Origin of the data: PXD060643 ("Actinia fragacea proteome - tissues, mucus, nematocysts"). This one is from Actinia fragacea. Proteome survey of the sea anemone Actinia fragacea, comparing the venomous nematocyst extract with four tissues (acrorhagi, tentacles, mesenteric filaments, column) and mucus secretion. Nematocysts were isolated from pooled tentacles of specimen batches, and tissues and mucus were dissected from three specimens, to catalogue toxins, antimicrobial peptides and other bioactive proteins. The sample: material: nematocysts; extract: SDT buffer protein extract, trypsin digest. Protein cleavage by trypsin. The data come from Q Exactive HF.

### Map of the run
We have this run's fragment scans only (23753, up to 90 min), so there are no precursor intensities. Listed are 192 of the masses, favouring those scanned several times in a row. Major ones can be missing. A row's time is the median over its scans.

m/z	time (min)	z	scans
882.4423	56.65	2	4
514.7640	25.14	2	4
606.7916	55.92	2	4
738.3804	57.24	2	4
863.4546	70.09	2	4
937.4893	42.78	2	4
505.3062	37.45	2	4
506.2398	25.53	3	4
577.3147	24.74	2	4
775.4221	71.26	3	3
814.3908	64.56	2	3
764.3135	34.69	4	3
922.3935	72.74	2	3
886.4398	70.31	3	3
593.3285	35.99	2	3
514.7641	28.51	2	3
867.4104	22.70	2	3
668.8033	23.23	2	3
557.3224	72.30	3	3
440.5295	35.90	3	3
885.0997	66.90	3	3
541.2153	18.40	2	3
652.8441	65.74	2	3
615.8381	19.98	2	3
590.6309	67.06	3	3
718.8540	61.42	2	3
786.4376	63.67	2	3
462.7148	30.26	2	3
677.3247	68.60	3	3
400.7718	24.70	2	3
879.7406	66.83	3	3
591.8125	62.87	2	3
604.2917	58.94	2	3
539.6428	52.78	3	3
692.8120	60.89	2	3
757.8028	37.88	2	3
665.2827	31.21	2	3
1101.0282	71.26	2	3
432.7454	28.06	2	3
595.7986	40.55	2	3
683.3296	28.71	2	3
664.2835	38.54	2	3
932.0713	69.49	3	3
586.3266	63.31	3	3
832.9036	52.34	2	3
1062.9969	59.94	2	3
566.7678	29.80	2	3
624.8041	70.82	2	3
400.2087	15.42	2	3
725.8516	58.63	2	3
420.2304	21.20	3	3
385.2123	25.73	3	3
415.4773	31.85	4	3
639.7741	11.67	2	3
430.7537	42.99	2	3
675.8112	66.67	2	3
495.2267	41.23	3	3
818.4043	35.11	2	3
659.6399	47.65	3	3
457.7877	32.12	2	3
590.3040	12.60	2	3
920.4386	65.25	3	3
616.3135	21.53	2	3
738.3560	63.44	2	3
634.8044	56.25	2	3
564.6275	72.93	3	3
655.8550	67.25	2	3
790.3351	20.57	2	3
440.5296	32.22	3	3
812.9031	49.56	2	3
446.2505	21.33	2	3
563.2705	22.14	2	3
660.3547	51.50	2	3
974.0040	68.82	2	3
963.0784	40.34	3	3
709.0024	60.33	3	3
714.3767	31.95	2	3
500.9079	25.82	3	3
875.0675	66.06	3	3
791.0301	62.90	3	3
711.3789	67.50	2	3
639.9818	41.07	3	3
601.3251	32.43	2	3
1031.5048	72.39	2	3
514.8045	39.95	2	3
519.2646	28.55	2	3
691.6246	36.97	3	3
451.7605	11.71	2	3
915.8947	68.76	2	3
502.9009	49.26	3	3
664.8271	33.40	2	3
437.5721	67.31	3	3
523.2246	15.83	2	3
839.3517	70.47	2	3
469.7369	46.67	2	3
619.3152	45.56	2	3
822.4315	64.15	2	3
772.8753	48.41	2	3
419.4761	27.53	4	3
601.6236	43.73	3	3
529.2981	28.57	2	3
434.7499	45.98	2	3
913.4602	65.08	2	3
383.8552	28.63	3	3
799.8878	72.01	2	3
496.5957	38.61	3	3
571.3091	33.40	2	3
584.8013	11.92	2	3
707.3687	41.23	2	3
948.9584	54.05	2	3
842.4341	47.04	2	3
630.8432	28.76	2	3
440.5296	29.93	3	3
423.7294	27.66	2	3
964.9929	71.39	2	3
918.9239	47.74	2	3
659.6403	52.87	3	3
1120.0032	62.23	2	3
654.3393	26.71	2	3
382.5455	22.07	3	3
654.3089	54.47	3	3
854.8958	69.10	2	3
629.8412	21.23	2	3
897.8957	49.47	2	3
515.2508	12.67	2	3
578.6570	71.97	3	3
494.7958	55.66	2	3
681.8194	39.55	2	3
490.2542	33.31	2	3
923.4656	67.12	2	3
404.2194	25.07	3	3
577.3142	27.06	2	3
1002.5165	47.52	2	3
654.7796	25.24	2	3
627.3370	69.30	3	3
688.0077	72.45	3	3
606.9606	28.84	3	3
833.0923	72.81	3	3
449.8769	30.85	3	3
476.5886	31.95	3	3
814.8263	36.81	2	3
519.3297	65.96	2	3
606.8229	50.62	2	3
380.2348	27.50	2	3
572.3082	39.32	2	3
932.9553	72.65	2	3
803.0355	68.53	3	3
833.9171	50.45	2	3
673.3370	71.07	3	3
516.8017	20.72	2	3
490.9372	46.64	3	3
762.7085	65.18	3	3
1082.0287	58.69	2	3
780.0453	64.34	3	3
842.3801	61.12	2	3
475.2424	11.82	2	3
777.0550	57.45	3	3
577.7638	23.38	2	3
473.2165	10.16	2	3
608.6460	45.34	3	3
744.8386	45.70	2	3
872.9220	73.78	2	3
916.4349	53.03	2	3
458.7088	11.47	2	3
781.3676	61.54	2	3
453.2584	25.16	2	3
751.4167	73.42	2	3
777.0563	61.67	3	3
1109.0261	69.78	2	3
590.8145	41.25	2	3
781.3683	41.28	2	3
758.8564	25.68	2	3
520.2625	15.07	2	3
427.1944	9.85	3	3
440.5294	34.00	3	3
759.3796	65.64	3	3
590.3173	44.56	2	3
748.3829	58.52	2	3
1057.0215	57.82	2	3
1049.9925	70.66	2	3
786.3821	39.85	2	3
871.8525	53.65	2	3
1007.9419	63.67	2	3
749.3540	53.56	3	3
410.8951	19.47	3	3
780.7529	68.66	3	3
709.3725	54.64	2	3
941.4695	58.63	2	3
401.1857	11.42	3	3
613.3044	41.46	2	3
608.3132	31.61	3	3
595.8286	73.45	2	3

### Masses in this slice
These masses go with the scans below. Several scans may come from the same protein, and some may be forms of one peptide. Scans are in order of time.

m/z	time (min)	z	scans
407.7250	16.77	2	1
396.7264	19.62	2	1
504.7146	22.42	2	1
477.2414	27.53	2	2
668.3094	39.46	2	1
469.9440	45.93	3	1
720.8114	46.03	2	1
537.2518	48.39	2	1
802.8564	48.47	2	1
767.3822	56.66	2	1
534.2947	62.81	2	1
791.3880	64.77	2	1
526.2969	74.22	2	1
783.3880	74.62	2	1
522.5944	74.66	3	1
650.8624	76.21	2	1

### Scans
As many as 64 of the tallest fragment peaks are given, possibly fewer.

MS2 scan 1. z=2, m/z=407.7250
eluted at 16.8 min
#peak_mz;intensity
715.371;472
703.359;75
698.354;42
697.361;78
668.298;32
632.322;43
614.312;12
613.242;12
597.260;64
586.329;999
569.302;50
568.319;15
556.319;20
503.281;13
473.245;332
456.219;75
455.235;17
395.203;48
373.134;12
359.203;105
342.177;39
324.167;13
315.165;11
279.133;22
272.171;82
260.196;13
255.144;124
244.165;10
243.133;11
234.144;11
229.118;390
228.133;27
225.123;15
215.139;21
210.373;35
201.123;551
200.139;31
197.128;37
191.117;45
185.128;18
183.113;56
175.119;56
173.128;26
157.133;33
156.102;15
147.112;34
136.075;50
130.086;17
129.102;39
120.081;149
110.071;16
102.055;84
Plausible peptides:
1) VELNSPR	99%
Peak annotations: {"y1 +R": 175.12, "y2 +P": 272.17, "y3 +S": 359.20, "y4 +N": 473.25, "y5 +L": 586.33, "y6 +E": 715.37, "b2 +VE": 229.12, "y2-NH3": 255.14, "y3-NH3": 342.18, "y4-H2O": 455.24, "y4-NH3": 456.22, "y5-H2O": 568.32, "y5-NH3": 569.30, "y6-H2O": 697.36, "a2": 201.12, "internal LN-CO": 200.14, "internal EL-CO": 215.14, "internal EL-H2O": 225.12, "internal LN": 228.13, "internal EL": 243.13, "internal LNS": 315.17, "immonium E": 102.06}

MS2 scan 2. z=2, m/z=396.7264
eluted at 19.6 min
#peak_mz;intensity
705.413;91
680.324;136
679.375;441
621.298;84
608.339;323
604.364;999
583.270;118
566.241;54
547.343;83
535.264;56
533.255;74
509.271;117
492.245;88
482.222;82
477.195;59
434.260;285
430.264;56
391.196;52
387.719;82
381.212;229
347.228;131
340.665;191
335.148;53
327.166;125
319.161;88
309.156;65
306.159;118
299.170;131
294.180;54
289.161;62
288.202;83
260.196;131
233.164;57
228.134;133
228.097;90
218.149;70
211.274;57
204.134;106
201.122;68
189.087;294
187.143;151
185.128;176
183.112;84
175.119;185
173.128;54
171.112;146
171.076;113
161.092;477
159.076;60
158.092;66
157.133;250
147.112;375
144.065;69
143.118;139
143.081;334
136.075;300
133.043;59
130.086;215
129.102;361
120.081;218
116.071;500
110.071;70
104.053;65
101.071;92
Plausible peptides:
1) STGLSSLK	99%
Peak annotations: {"y1 +K": 147.11, "y2 +L": 260.20, "y3 +S": 347.23, "y4 +S": 434.26, "y5 +L": 547.34, "y6 +G": 604.36, "y7 +T": 705.41, "b2 +ST": 189.09, "b6": 533.26, "y1-H2O": 129.10, "y1-NH3": 130.09, "b2-H2O": 171.08, "b3-H2O": 228.10, "a2": 161.09, "prec-H2O(2+)": 387.72}

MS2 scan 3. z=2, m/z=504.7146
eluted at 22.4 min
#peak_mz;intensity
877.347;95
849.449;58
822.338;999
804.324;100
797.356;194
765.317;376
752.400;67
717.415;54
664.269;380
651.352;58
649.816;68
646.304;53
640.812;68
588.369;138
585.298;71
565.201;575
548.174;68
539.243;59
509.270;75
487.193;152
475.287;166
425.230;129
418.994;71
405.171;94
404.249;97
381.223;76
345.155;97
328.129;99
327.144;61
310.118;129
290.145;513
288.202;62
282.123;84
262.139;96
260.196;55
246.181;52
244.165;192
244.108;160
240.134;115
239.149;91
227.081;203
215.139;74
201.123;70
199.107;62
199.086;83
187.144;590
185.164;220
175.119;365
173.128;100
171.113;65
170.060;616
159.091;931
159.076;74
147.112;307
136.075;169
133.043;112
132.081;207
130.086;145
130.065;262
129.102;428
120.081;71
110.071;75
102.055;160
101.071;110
Plausible peptides:
1) WGTVC[Carbamidomethyl]DDR	99%
Peak annotations: {"y1 +R": 175.12, "y2 +D": 290.15, "y3 +D": 405.17, "y4 +C[Carbamidomethyl]": 565.20, "y5 +V": 664.27, "y6 +T": 765.32, "y7 +G": 822.34, "b2 +WG": 244.11, "b3 +T": 345.16, "y4-NH3": 548.17, "y7-H2O": 804.32, "b3-H2O": 327.14, "internal GT": 159.08, "internal TV-CO": 173.13, "internal TV": 201.12, "immonium C(cam)": 133.04, "immonium W": 159.09}

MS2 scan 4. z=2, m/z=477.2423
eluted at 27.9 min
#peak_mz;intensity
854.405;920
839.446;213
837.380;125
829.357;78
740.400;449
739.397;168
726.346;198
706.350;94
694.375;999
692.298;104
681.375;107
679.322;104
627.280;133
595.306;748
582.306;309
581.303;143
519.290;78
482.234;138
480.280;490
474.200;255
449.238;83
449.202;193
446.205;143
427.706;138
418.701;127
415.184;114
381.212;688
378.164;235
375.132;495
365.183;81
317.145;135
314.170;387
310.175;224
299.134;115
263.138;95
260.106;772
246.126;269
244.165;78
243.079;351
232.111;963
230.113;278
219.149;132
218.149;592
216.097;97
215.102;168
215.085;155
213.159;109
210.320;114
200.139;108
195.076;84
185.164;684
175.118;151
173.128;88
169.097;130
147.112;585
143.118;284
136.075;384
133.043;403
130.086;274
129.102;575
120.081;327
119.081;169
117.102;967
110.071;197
Plausible peptides:
1) VC[Carbamidomethyl]VDVYAK	99%
Peak annotations: {"y1 +K": 147.11, "y2 +A": 218.15, "y3 +Y": 381.21, "y4 +V": 480.28, "y5 +D": 595.31, "y6 +V": 694.38, "y7 +C[Carbamidomethyl]": 854.41, "y7(2+)": 427.71, "b2 +VC[Carbamidomethyl]": 260.11, "b4 +VD": 474.20, "y1-H2O": 129.10, "y1-NH3": 130.09, "y2-H2O": 200.14, "y7-NH3": 837.38, "y7-H2O(2+)": 418.70, "a2": 232.11, "a4": 446.21, "internal VD": 215.10, "internal VY": 263.14, "internal VDV": 314.17, "internal C[Carbamidomethyl]VD": 375.13, "internal DVY": 378.16, "internal DVYA": 449.20, "immonium C(cam)": 133.04, "immonium Y": 136.08}

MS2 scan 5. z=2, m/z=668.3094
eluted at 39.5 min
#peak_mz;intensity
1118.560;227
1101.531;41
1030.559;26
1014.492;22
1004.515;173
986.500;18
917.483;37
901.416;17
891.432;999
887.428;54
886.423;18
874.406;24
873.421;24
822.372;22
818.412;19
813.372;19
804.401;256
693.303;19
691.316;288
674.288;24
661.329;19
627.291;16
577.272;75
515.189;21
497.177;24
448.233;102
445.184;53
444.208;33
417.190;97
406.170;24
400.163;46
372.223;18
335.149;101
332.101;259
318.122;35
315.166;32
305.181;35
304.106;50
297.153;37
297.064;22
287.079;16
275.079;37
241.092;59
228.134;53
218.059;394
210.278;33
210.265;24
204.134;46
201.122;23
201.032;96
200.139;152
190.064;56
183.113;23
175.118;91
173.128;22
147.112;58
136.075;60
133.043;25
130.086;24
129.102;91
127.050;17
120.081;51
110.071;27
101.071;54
Plausible peptides:
1) GC[Carbamidomethyl]NISINEIC[Carbamidomethyl]R	99%
Peak annotations: {"y1 +R": 175.12, "y2 +C[Carbamidomethyl]": 335.15, "y3 +I": 448.23, "y4 +E": 577.27, "y5 +N": 691.32, "y6 +I": 804.40, "y7 +S": 891.43, "y8 +I": 1004.52, "y9 +N": 1118.56, "b2 +GC[Carbamidomethyl]": 218.06, "b3 +N": 332.10, "b4 +I": 445.18, "y2-NH3": 318.12, "y5-NH3": 674.29, "y7-H2O": 873.42, "y7-NH3": 874.41, "y8-H2O": 986.50, "y9-NH3": 1101.53, "b5-NH3": 515.19, "b6-H2O": 627.29, "a2": 190.06, "a3": 304.11, "a4": 417.19, "internal IS-CO": 173.13, "internal IS-H2O": 183.11, "internal NI-CO": 200.14, "internal IS": 201.12, "internal NI": 228.13, "internal C[Carbamidomethyl]N": 275.08, "internal NIS-H2O": 297.15, "internal NIS": 315.17, "internal SINE": 444.21, "immonium C(cam)": 133.04}
Probably co-isolated: IRNEFTGVLTGK (2+), giving y1 147.11, y2 204.13, y3 305.18, b7 818.41, b8 917.48, b9 1030.56

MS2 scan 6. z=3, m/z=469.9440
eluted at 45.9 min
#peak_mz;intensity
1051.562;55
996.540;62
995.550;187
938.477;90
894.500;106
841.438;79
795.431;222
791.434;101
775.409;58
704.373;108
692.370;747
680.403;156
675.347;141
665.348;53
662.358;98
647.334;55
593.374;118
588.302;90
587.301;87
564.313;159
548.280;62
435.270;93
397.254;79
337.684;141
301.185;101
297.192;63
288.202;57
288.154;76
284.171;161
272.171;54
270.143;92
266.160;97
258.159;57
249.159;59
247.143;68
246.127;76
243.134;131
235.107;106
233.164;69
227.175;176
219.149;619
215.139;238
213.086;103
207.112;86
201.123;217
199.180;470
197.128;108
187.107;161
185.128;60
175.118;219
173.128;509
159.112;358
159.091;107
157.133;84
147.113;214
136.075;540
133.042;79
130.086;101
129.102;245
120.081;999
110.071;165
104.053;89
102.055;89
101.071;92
Plausible peptides:
1) LLSVTVDSPVIHK	99%
Peak annotations: {"y1 +K": 147.11, "y2 +H": 284.17, "y3 +I": 397.25, "y5 +PV": 593.37, "y5(2+)": 297.19, "y6 +S": 680.40, "y7 +D": 795.43, "y8 +V": 894.50, "y9 +T": 995.55, "b2 +LL": 227.18, "y1-H2O": 129.10, "y1-NH3": 130.09, "y2-H2O": 266.16, "a2": 199.18, "internal SVT-H2O": 270.14, "internal SVT": 288.15, "immonium H": 110.07}

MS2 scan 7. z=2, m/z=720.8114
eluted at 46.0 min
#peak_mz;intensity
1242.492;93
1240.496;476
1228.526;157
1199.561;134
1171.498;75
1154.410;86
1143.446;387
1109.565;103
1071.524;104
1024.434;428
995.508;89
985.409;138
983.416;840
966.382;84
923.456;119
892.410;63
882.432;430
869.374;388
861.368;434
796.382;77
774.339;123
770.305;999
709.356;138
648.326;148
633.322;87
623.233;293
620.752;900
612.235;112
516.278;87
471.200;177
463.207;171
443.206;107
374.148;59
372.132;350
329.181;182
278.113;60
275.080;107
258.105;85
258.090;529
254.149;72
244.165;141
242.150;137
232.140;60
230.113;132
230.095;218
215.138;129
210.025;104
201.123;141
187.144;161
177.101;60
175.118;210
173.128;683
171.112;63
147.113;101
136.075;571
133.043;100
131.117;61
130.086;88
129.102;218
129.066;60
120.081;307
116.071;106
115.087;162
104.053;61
Plausible peptides:
1) SLPC[Carbamidomethyl]NVFC[Carbamidomethyl]C[Carbamidomethyl]AGR	99%
Peak annotations: {"y1 +R": 175.12, "y2 +G": 232.14, "y4 +C[Carbamidomethyl]A": 463.21, "y5 +C[Carbamidomethyl]": 623.23, "y6 +F": 770.31, "y7 +V": 869.37, "y8 +N": 983.42, "y9 +C[Carbamidomethyl]": 1143.45, "y10 +P": 1240.50, "y10(2+)": 620.75, "b2 +SL": 201.12, "y8-NH3": 966.38, "y10-NH3(2+)": 612.24, "a2": 173.13, "internal AG": 129.07, "internal PC[Carbamidomethyl]-CO": 230.10, "internal PC[Carbamidomethyl]": 258.09, "internal C[Carbamidomethyl]N": 275.08, "internal PC[Carbamidomethyl]N": 372.13, "internal C[Carbamidomethyl]NV": 374.15, "internal PC[Carbamidomethyl]NV": 471.20, "immonium F": 120.08, "immonium C(cam)": 133.04}

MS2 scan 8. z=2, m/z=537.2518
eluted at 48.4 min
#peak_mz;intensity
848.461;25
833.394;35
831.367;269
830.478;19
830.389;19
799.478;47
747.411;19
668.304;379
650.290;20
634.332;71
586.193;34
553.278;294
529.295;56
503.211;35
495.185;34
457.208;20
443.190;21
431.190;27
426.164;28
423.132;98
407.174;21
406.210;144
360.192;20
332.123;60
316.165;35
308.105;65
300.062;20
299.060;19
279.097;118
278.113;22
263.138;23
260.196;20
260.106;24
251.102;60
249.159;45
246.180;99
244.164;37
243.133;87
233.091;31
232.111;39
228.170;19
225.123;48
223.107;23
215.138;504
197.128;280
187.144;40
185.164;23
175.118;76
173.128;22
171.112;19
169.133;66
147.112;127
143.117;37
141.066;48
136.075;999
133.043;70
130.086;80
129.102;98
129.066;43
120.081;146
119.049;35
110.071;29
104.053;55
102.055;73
Plausible peptides:
1) ELYDFC[Carbamidomethyl]VK	99%
Peak annotations: {"y1 +K": 147.11, "y2 +V": 246.18, "y3 +C[Carbamidomethyl]": 406.21, "y4 +F": 553.28, "y6 +YD": 831.37, "b2 +EL": 243.13, "y1-H2O": 129.10, "y1-NH3": 130.09, "y2-H2O": 228.17, "b2-H2O": 225.12, "b4-H2O": 503.21, "a1": 102.06, "a2": 215.14, "internal C[Carbamidomethyl]V-CO": 232.11, "internal YD-CO": 251.10, "internal C[Carbamidomethyl]V": 260.11, "internal YD": 279.10, "internal FC[Carbamidomethyl]": 308.11, "internal FC[Carbamidomethyl]V": 407.17, "internal DFC[Carbamidomethyl]": 423.13, "internal YDF": 426.16, "internal YDFC[Carbamidomethyl]": 586.19, "immonium F": 120.08, "immonium C(cam)": 133.04, "immonium Y": 136.08}

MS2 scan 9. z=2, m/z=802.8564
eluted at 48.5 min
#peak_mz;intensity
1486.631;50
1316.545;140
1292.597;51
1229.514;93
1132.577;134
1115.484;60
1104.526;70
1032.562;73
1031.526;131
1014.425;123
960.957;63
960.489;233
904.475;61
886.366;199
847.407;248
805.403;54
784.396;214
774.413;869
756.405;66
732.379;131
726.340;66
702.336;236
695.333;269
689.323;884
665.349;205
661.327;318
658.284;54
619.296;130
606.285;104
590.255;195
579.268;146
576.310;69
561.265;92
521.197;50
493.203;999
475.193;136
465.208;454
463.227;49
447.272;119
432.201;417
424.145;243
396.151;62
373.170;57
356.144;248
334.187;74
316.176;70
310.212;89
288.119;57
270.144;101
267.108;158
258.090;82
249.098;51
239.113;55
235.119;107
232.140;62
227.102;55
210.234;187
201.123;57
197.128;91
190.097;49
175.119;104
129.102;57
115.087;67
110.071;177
Plausible peptides:
1) SSLSNTQC[Carbamidomethyl]FFPC[Carbamidomethyl]R selected as M+1	90%
Peak annotations: {"y1 +R": 175.12, "y3 +PC[Carbamidomethyl]": 432.20, "y4 +F": 579.27, "y5 +F": 726.34, "y6 +C[Carbamidomethyl]": 886.37, "y7 +Q": 1014.43, "y9 +NT": 1229.51, "y10 +S": 1316.55, "b3-H2O": 270.14}

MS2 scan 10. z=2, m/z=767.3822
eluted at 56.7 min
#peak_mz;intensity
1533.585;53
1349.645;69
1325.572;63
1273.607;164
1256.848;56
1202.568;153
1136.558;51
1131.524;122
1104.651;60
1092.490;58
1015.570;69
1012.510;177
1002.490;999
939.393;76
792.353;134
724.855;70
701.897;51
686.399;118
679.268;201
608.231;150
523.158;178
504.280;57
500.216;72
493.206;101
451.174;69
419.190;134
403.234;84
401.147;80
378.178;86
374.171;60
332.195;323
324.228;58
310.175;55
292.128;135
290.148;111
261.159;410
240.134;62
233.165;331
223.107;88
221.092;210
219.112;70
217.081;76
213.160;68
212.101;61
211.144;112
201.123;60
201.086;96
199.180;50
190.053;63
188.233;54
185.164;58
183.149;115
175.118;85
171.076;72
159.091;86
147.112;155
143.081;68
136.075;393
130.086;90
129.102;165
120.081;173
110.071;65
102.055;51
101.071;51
Plausible peptides:
1) IFAAEPLLADDC[Carbamidomethyl]AK	99%
Peak annotations: {"y1 +K": 147.11, "y3 +C[Carbamidomethyl]A": 378.18, "y4 +D": 493.21, "y5 +D": 608.23, "y6 +A": 679.27, "y7 +L": 792.35, "y9 +PL": 1002.49, "y10 +E": 1131.52, "y11 +A": 1202.57, "y12 +A": 1273.61, "b2 +IF": 261.16, "b3 +A": 332.20, "b4 +A": 403.23, "y1-H2O": 129.10, "y1-NH3": 130.09, "y2-NH3": 201.12, "a2": 233.17, "internal AA": 143.08, "internal PL-CO": 183.15, "internal AE": 201.09, "internal PL": 211.14, "internal FA": 219.11, "internal FAA": 290.15, "internal PLL": 324.23, "internal FAAE": 419.19, "immonium E": 102.06, "immonium F": 120.08}

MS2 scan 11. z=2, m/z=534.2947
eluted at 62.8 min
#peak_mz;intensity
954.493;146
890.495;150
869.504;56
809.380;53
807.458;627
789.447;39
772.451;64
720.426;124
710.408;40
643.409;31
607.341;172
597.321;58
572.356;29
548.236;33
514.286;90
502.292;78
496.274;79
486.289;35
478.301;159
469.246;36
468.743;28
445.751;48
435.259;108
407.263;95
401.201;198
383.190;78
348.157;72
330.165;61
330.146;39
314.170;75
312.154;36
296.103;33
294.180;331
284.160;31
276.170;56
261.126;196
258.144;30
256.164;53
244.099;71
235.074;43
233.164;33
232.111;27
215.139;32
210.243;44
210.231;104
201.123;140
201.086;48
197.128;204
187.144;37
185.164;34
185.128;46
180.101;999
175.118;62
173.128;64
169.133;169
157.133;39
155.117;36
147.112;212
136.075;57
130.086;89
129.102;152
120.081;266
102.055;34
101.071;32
Plausible peptides:
1) LM[Oxidation]SLEALFK	99%
Peak annotations: {"y1 +K": 147.11, "y2 +F": 294.18, "y3 +L": 407.26, "y4 +A": 478.30, "y5 +E": 607.34, "y6 +L": 720.43, "y7 +S": 807.46, "y8 +M[Oxidation]": 954.49, "b2 +LM[Oxidation]": 261.13, "b3 +S": 348.16, "y1-H2O": 129.10, "y1-NH3": 130.09, "y2-H2O": 276.17, "y7-H2O": 789.45, "y8-CH4SO": 890.50, "y8-H2O(2+)": 468.74, "b2-CH4SO": 197.13, "b3-CH4SO": 284.16, "b3-H2O": 330.15, "b6-CH4SO": 597.32, "b7-CH4SO": 710.41, "prec-CH4SO(2+)": 502.29, "internal SLE-H2O": 312.15, "internal LEA": 314.17, "internal SLE": 330.17, "internal SLEA": 401.20, "immonium E": 102.06, "immonium F": 120.08}

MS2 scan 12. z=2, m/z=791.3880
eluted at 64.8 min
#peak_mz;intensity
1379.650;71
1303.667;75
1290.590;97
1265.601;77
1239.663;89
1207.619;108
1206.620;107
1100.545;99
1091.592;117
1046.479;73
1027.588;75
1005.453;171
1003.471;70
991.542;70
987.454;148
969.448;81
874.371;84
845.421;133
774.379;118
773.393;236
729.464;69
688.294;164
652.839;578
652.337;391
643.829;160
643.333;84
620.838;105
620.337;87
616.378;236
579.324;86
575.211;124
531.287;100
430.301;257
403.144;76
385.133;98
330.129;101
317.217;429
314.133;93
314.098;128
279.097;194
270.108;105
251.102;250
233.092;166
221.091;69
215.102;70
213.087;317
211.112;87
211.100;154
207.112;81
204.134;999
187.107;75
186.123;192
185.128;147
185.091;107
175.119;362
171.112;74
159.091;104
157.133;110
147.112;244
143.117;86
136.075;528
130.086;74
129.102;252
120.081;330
Plausible peptides:
1) YDPDTNM[Oxidation]IWLIGK	99%
Peak annotations: {"y1 +K": 147.11, "y2 +G": 204.13, "y3 +I": 317.22, "y4 +L": 430.30, "y5 +W": 616.38, "y6 +I": 729.46, "y9 +TNM[Oxidation]": 1091.59, "y10 +D": 1206.62, "y11 +P": 1303.67, "y11(2+)": 652.34, "b2 +YD": 279.10, "y1-H2O": 129.10, "y1-NH3": 130.09, "y2-H2O": 186.12, "y2-NH3": 187.11, "y9-CH4SO": 1027.59, "y11-CH4SO": 1239.66, "y11-CH4SO(2+)": 620.34, "y11-H2O(2+)": 643.33, "y11-NH3(2+)": 643.83, "a2": 251.10, "internal IG-CO": 143.12, "internal IG": 171.11, "internal DP-CO": 185.09, "internal DP": 213.09, "internal PDT": 314.13, "internal PDTNM[Oxidation]": 575.21, "internal PDTNM[Oxidation]I": 688.29, "immonium Y": 136.08, "immonium W": 159.09, "y11-CH4SO(2+) isotope": 620.84, "y11(2+) isotope": 652.84, "y10 isotope": 1207.62}

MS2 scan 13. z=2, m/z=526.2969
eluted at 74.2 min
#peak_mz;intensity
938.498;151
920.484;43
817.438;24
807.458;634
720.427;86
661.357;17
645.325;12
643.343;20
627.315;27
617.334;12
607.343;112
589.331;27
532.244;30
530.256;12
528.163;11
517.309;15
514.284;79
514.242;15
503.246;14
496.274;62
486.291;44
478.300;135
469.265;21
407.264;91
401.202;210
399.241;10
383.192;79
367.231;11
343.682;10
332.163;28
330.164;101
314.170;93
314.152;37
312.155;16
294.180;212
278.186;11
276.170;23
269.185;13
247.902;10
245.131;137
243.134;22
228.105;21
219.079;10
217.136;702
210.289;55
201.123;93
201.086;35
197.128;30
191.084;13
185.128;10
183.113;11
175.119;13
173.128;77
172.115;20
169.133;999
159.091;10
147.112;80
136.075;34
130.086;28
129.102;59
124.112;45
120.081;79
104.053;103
Relative to scan 11, this peptide measures about 16.00 Da lighter. Shared peaks include that scan's y1, y2, y3, y4, y5, y6 and y7. Shifted by that mass: scan 11's b2 to 245.13, b3 to 332.16, y8 to 938.50.
Plausible peptides:
1) LMSLEALFK	99%
Peak annotations: {"y1 +K": 147.11, "y2 +F": 294.18, "y3 +L": 407.26, "y4 +A": 478.30, "y5 +E": 607.34, "y6 +L": 720.43, "y7 +S": 807.46, "y8 +M": 938.50, "b2 +LM": 245.13, "b3 +S": 332.16, "b6 +LEA": 645.33, "y1-H2O": 129.10, "y1-NH3": 130.09, "y2-H2O": 276.17, "y5-H2O": 589.33, "y8-H2O": 920.48, "b3-H2O": 314.15, "b6-H2O": 627.32, "a2": 217.14, "a6": 617.33, "internal SL-CO": 173.13, "internal SL-H2O": 183.11, "internal AL": 185.13, "internal MS-CO": 191.08, "internal EA": 201.09, "internal SL": 201.12, "internal MS": 219.08, "internal LE": 243.13, "internal SLE-H2O": 312.16, "internal LEA": 314.17, "internal SLE": 330.16, "internal SLEA": 401.20, "immonium M": 104.05, "immonium F": 120.08}

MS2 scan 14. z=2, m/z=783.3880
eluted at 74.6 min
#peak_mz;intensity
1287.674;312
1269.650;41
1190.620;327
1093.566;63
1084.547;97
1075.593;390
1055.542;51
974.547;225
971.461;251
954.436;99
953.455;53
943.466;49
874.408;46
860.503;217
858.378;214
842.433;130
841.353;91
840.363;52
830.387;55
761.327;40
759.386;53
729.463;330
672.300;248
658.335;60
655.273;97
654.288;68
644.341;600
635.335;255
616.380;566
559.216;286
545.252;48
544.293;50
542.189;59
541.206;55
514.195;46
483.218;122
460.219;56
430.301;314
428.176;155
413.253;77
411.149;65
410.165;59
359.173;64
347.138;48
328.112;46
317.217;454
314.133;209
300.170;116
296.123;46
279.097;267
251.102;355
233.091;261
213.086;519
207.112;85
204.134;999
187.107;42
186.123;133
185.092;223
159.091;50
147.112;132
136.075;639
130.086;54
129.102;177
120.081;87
Relative to scan 12, this peptide measures about 16.00 Da lighter. Recurring here: that scan's b2, y1, y2, y3, y4, y5 and y6. Moved by the same mass, divided by the ion's charge: that scan's y9 to 1075.59, y10 to 1190.62, y11 to 1287.67, y11(2+) to 644.34.
Plausible peptides:
1) YDPDTNMIWLIGK	99%
Peak annotations: {"y1 +K": 147.11, "y2 +G": 204.13, "y3 +I": 317.22, "y4 +L": 430.30, "y5 +W": 616.38, "y6 +I": 729.46, "y7 +M": 860.50, "y8 +N": 974.55, "y9 +T": 1075.59, "y10 +D": 1190.62, "y11 +P": 1287.67, "y11(2+)": 644.34, "b2 +YD": 279.10, "y1-H2O": 129.10, "y1-NH3": 130.09, "y2-H2O": 186.12, "y2-NH3": 187.11, "y11-H2O(2+)": 635.34, "a2": 251.10, "internal DP-CO": 185.09, "internal DP": 213.09, "internal PDT-H2O": 296.12, "internal IW": 300.17, "internal PDT": 314.13, "internal DPD": 328.11, "internal TNM": 347.14, "internal NMI": 359.17, "internal IWL": 413.25, "internal PDTN": 428.18, "internal TNMI": 460.22, "internal MIWL": 544.29, "internal NMIW": 545.25, "internal PDTNM": 559.22, "internal PDTNMI": 672.30, "immonium Y": 136.08, "immonium W": 159.09}

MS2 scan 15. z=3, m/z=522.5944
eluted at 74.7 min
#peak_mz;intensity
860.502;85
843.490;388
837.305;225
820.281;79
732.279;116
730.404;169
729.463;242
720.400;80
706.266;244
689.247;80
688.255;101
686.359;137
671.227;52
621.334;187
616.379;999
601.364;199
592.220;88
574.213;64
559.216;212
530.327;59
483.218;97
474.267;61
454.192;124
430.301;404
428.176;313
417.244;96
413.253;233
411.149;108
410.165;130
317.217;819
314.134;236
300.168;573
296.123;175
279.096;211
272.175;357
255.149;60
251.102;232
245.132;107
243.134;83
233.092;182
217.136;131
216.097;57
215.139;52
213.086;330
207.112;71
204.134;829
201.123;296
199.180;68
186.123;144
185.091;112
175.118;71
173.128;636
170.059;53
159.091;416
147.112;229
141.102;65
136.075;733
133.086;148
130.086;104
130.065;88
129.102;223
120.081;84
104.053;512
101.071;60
Same neutral mass as scan 14, at another charge and at about the same time. Shared peaks include scan 14's b2, y1, y2, y3, y4, y5, y6 and y7.
Plausible peptides:
1) YDPDTNMIWLIGK	99%
Peak annotations: {"y1 +K": 147.11, "y2 +G": 204.13, "y3 +I": 317.22, "y4 +L": 430.30, "y5 +W": 616.38, "y6 +I": 729.46, "y7 +M": 860.50, "b2 +YD": 279.10, "b5 +PDT": 592.22, "b6 +N": 706.27, "b7 +M": 837.31, "y1-H2O": 129.10, "y1-NH3": 130.09, "y2-H2O": 186.12, "b5-H2O": 574.21, "b6-H2O": 688.26, "b7-NH3": 820.28, "a2": 251.10, "internal DP-CO": 185.09, "internal DP": 213.09, "internal TN": 216.10, "internal MI-CO": 217.14, "internal MI": 245.13, "internal IW-CO": 272.18, "internal PDT-H2O": 296.12, "internal IW": 300.17, "internal PDT": 314.13, "internal IWL": 413.25, "internal PDTN": 428.18, "internal PDTNM": 559.22, "immonium M": 104.05, "immonium Y": 136.08, "immonium W": 159.09}

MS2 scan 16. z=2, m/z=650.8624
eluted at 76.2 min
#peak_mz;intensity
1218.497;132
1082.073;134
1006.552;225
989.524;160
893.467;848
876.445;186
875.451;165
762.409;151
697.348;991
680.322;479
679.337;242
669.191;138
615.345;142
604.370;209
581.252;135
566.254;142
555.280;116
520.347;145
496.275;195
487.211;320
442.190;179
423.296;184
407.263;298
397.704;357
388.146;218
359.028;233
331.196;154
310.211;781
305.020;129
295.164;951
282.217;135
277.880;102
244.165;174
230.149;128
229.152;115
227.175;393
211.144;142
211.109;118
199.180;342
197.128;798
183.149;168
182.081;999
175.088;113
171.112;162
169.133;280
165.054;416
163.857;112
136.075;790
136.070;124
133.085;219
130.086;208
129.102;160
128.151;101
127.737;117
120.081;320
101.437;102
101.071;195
Plausible peptides:
1) VADNSPIPVILY	99%
Peak annotations: {"y1 +Y": 182.08, "y2 +L": 295.16, "y5 +PVI": 604.37, "b2 +VA": 171.11, "b5 +DNS": 487.21, "b7 +PI": 697.35, "b9 +PV": 893.47, "b10 +I": 1006.55, "b6-H2O": 566.25, "b7-H2O": 679.34, "b7-NH3": 680.32, "b9-H2O": 875.45, "b9-NH3": 876.45, "b10-NH3": 989.52, "internal PV-CO": 169.13, "internal PI-CO": 183.15, "internal PV": 197.13, "internal IL-CO": 199.18, "internal PI": 211.14, "internal IL": 227.18, "internal IPV": 310.21, "internal ADNS": 388.15, "internal PIPV": 407.26, "internal IPVI": 423.30, "internal PIPVI": 520.35, "immonium Y": 136.08}

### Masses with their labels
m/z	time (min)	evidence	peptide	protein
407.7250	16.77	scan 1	VELNSPR	Coronin (A0A6P8HXL0)
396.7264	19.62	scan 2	STGLSSLK	Coronin (A0A6P8HXL0)
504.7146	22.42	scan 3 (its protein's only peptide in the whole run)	WGTVC[Carbamidomethyl]DDR	Deleted in malignant brain tumors 1 protein-like isoform X1 (A0A6P8IAJ2) (rests on one peptide)
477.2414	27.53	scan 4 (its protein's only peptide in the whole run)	VC[Carbamidomethyl]VDVYAK	Uncharacterized protein LOC116296830 (A0A6P8I7W4) (rests on one peptide)
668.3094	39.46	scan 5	GC[Carbamidomethyl]NISINEIC[Carbamidomethyl]R	Coronin (A0A6P8HXL0)
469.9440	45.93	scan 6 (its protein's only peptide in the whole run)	LLSVTVDSPVIHK	Uncharacterized protein LOC116289451 (A0A6P8HI66) (rests on one peptide)
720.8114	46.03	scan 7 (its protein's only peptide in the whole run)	SLPC[Carbamidomethyl]NVFC[Carbamidomethyl]C[Carbamidomethyl]AGR	Uncharacterized protein LOC116293448 isoform X1 (A0A6P8HLX4) (rests on one peptide)
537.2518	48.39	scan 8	ELYDFC[Carbamidomethyl]VK	Uncharacterized protein LOC116291718 (A0A6P8HIT8)
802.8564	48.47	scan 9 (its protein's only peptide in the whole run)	SSLSNTQC[Carbamidomethyl]FFPC[Carbamidomethyl]R selected as M+1	Uncharacterized protein LOC116289451 (A0A6P8HI66) (rests on one peptide)
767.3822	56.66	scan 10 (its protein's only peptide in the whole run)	IFAAEPLLADDC[Carbamidomethyl]AK	L-serine ammonia-lyase (A0A6P8ITW0) (rests on one peptide)
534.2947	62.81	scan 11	LM[Oxidation]SLEALFK	Coronin (A0A6P8HXL0)
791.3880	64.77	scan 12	YDPDTNM[Oxidation]IWLIGK	Coronin (A0A6P8HXL0)
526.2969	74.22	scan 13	LMSLEALFK	Coronin (A0A6P8HXL0)
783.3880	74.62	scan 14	YDPDTNMIWLIGK	Coronin (A0A6P8HXL0)
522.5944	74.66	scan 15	YDPDTNMIWLIGK	Coronin (A0A6P8HXL0)
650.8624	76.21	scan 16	VADNSPIPVILY	4-hydroxy-2-oxoglutarate aldolase, mitochondrial (A0A6P8J0M2)

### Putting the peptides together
- Scans 1, 2, 5, 11, 12, 13, 14 and 15: 5 peptides of Coronin (LOC116293970, A0A6P8HXL0, Actinia tenebrosa). These scans cover residues 69-75, 270-282, 321-331, 385-393 and 405-412 of its 484 residues.
- Scans 6 and 9: 2 peptides of Uncharacterized protein LOC116289451 (LOC116289451, A0A6P8HI66, Actinia tenebrosa). These scans cover residues 406-431 of its 1049 residues.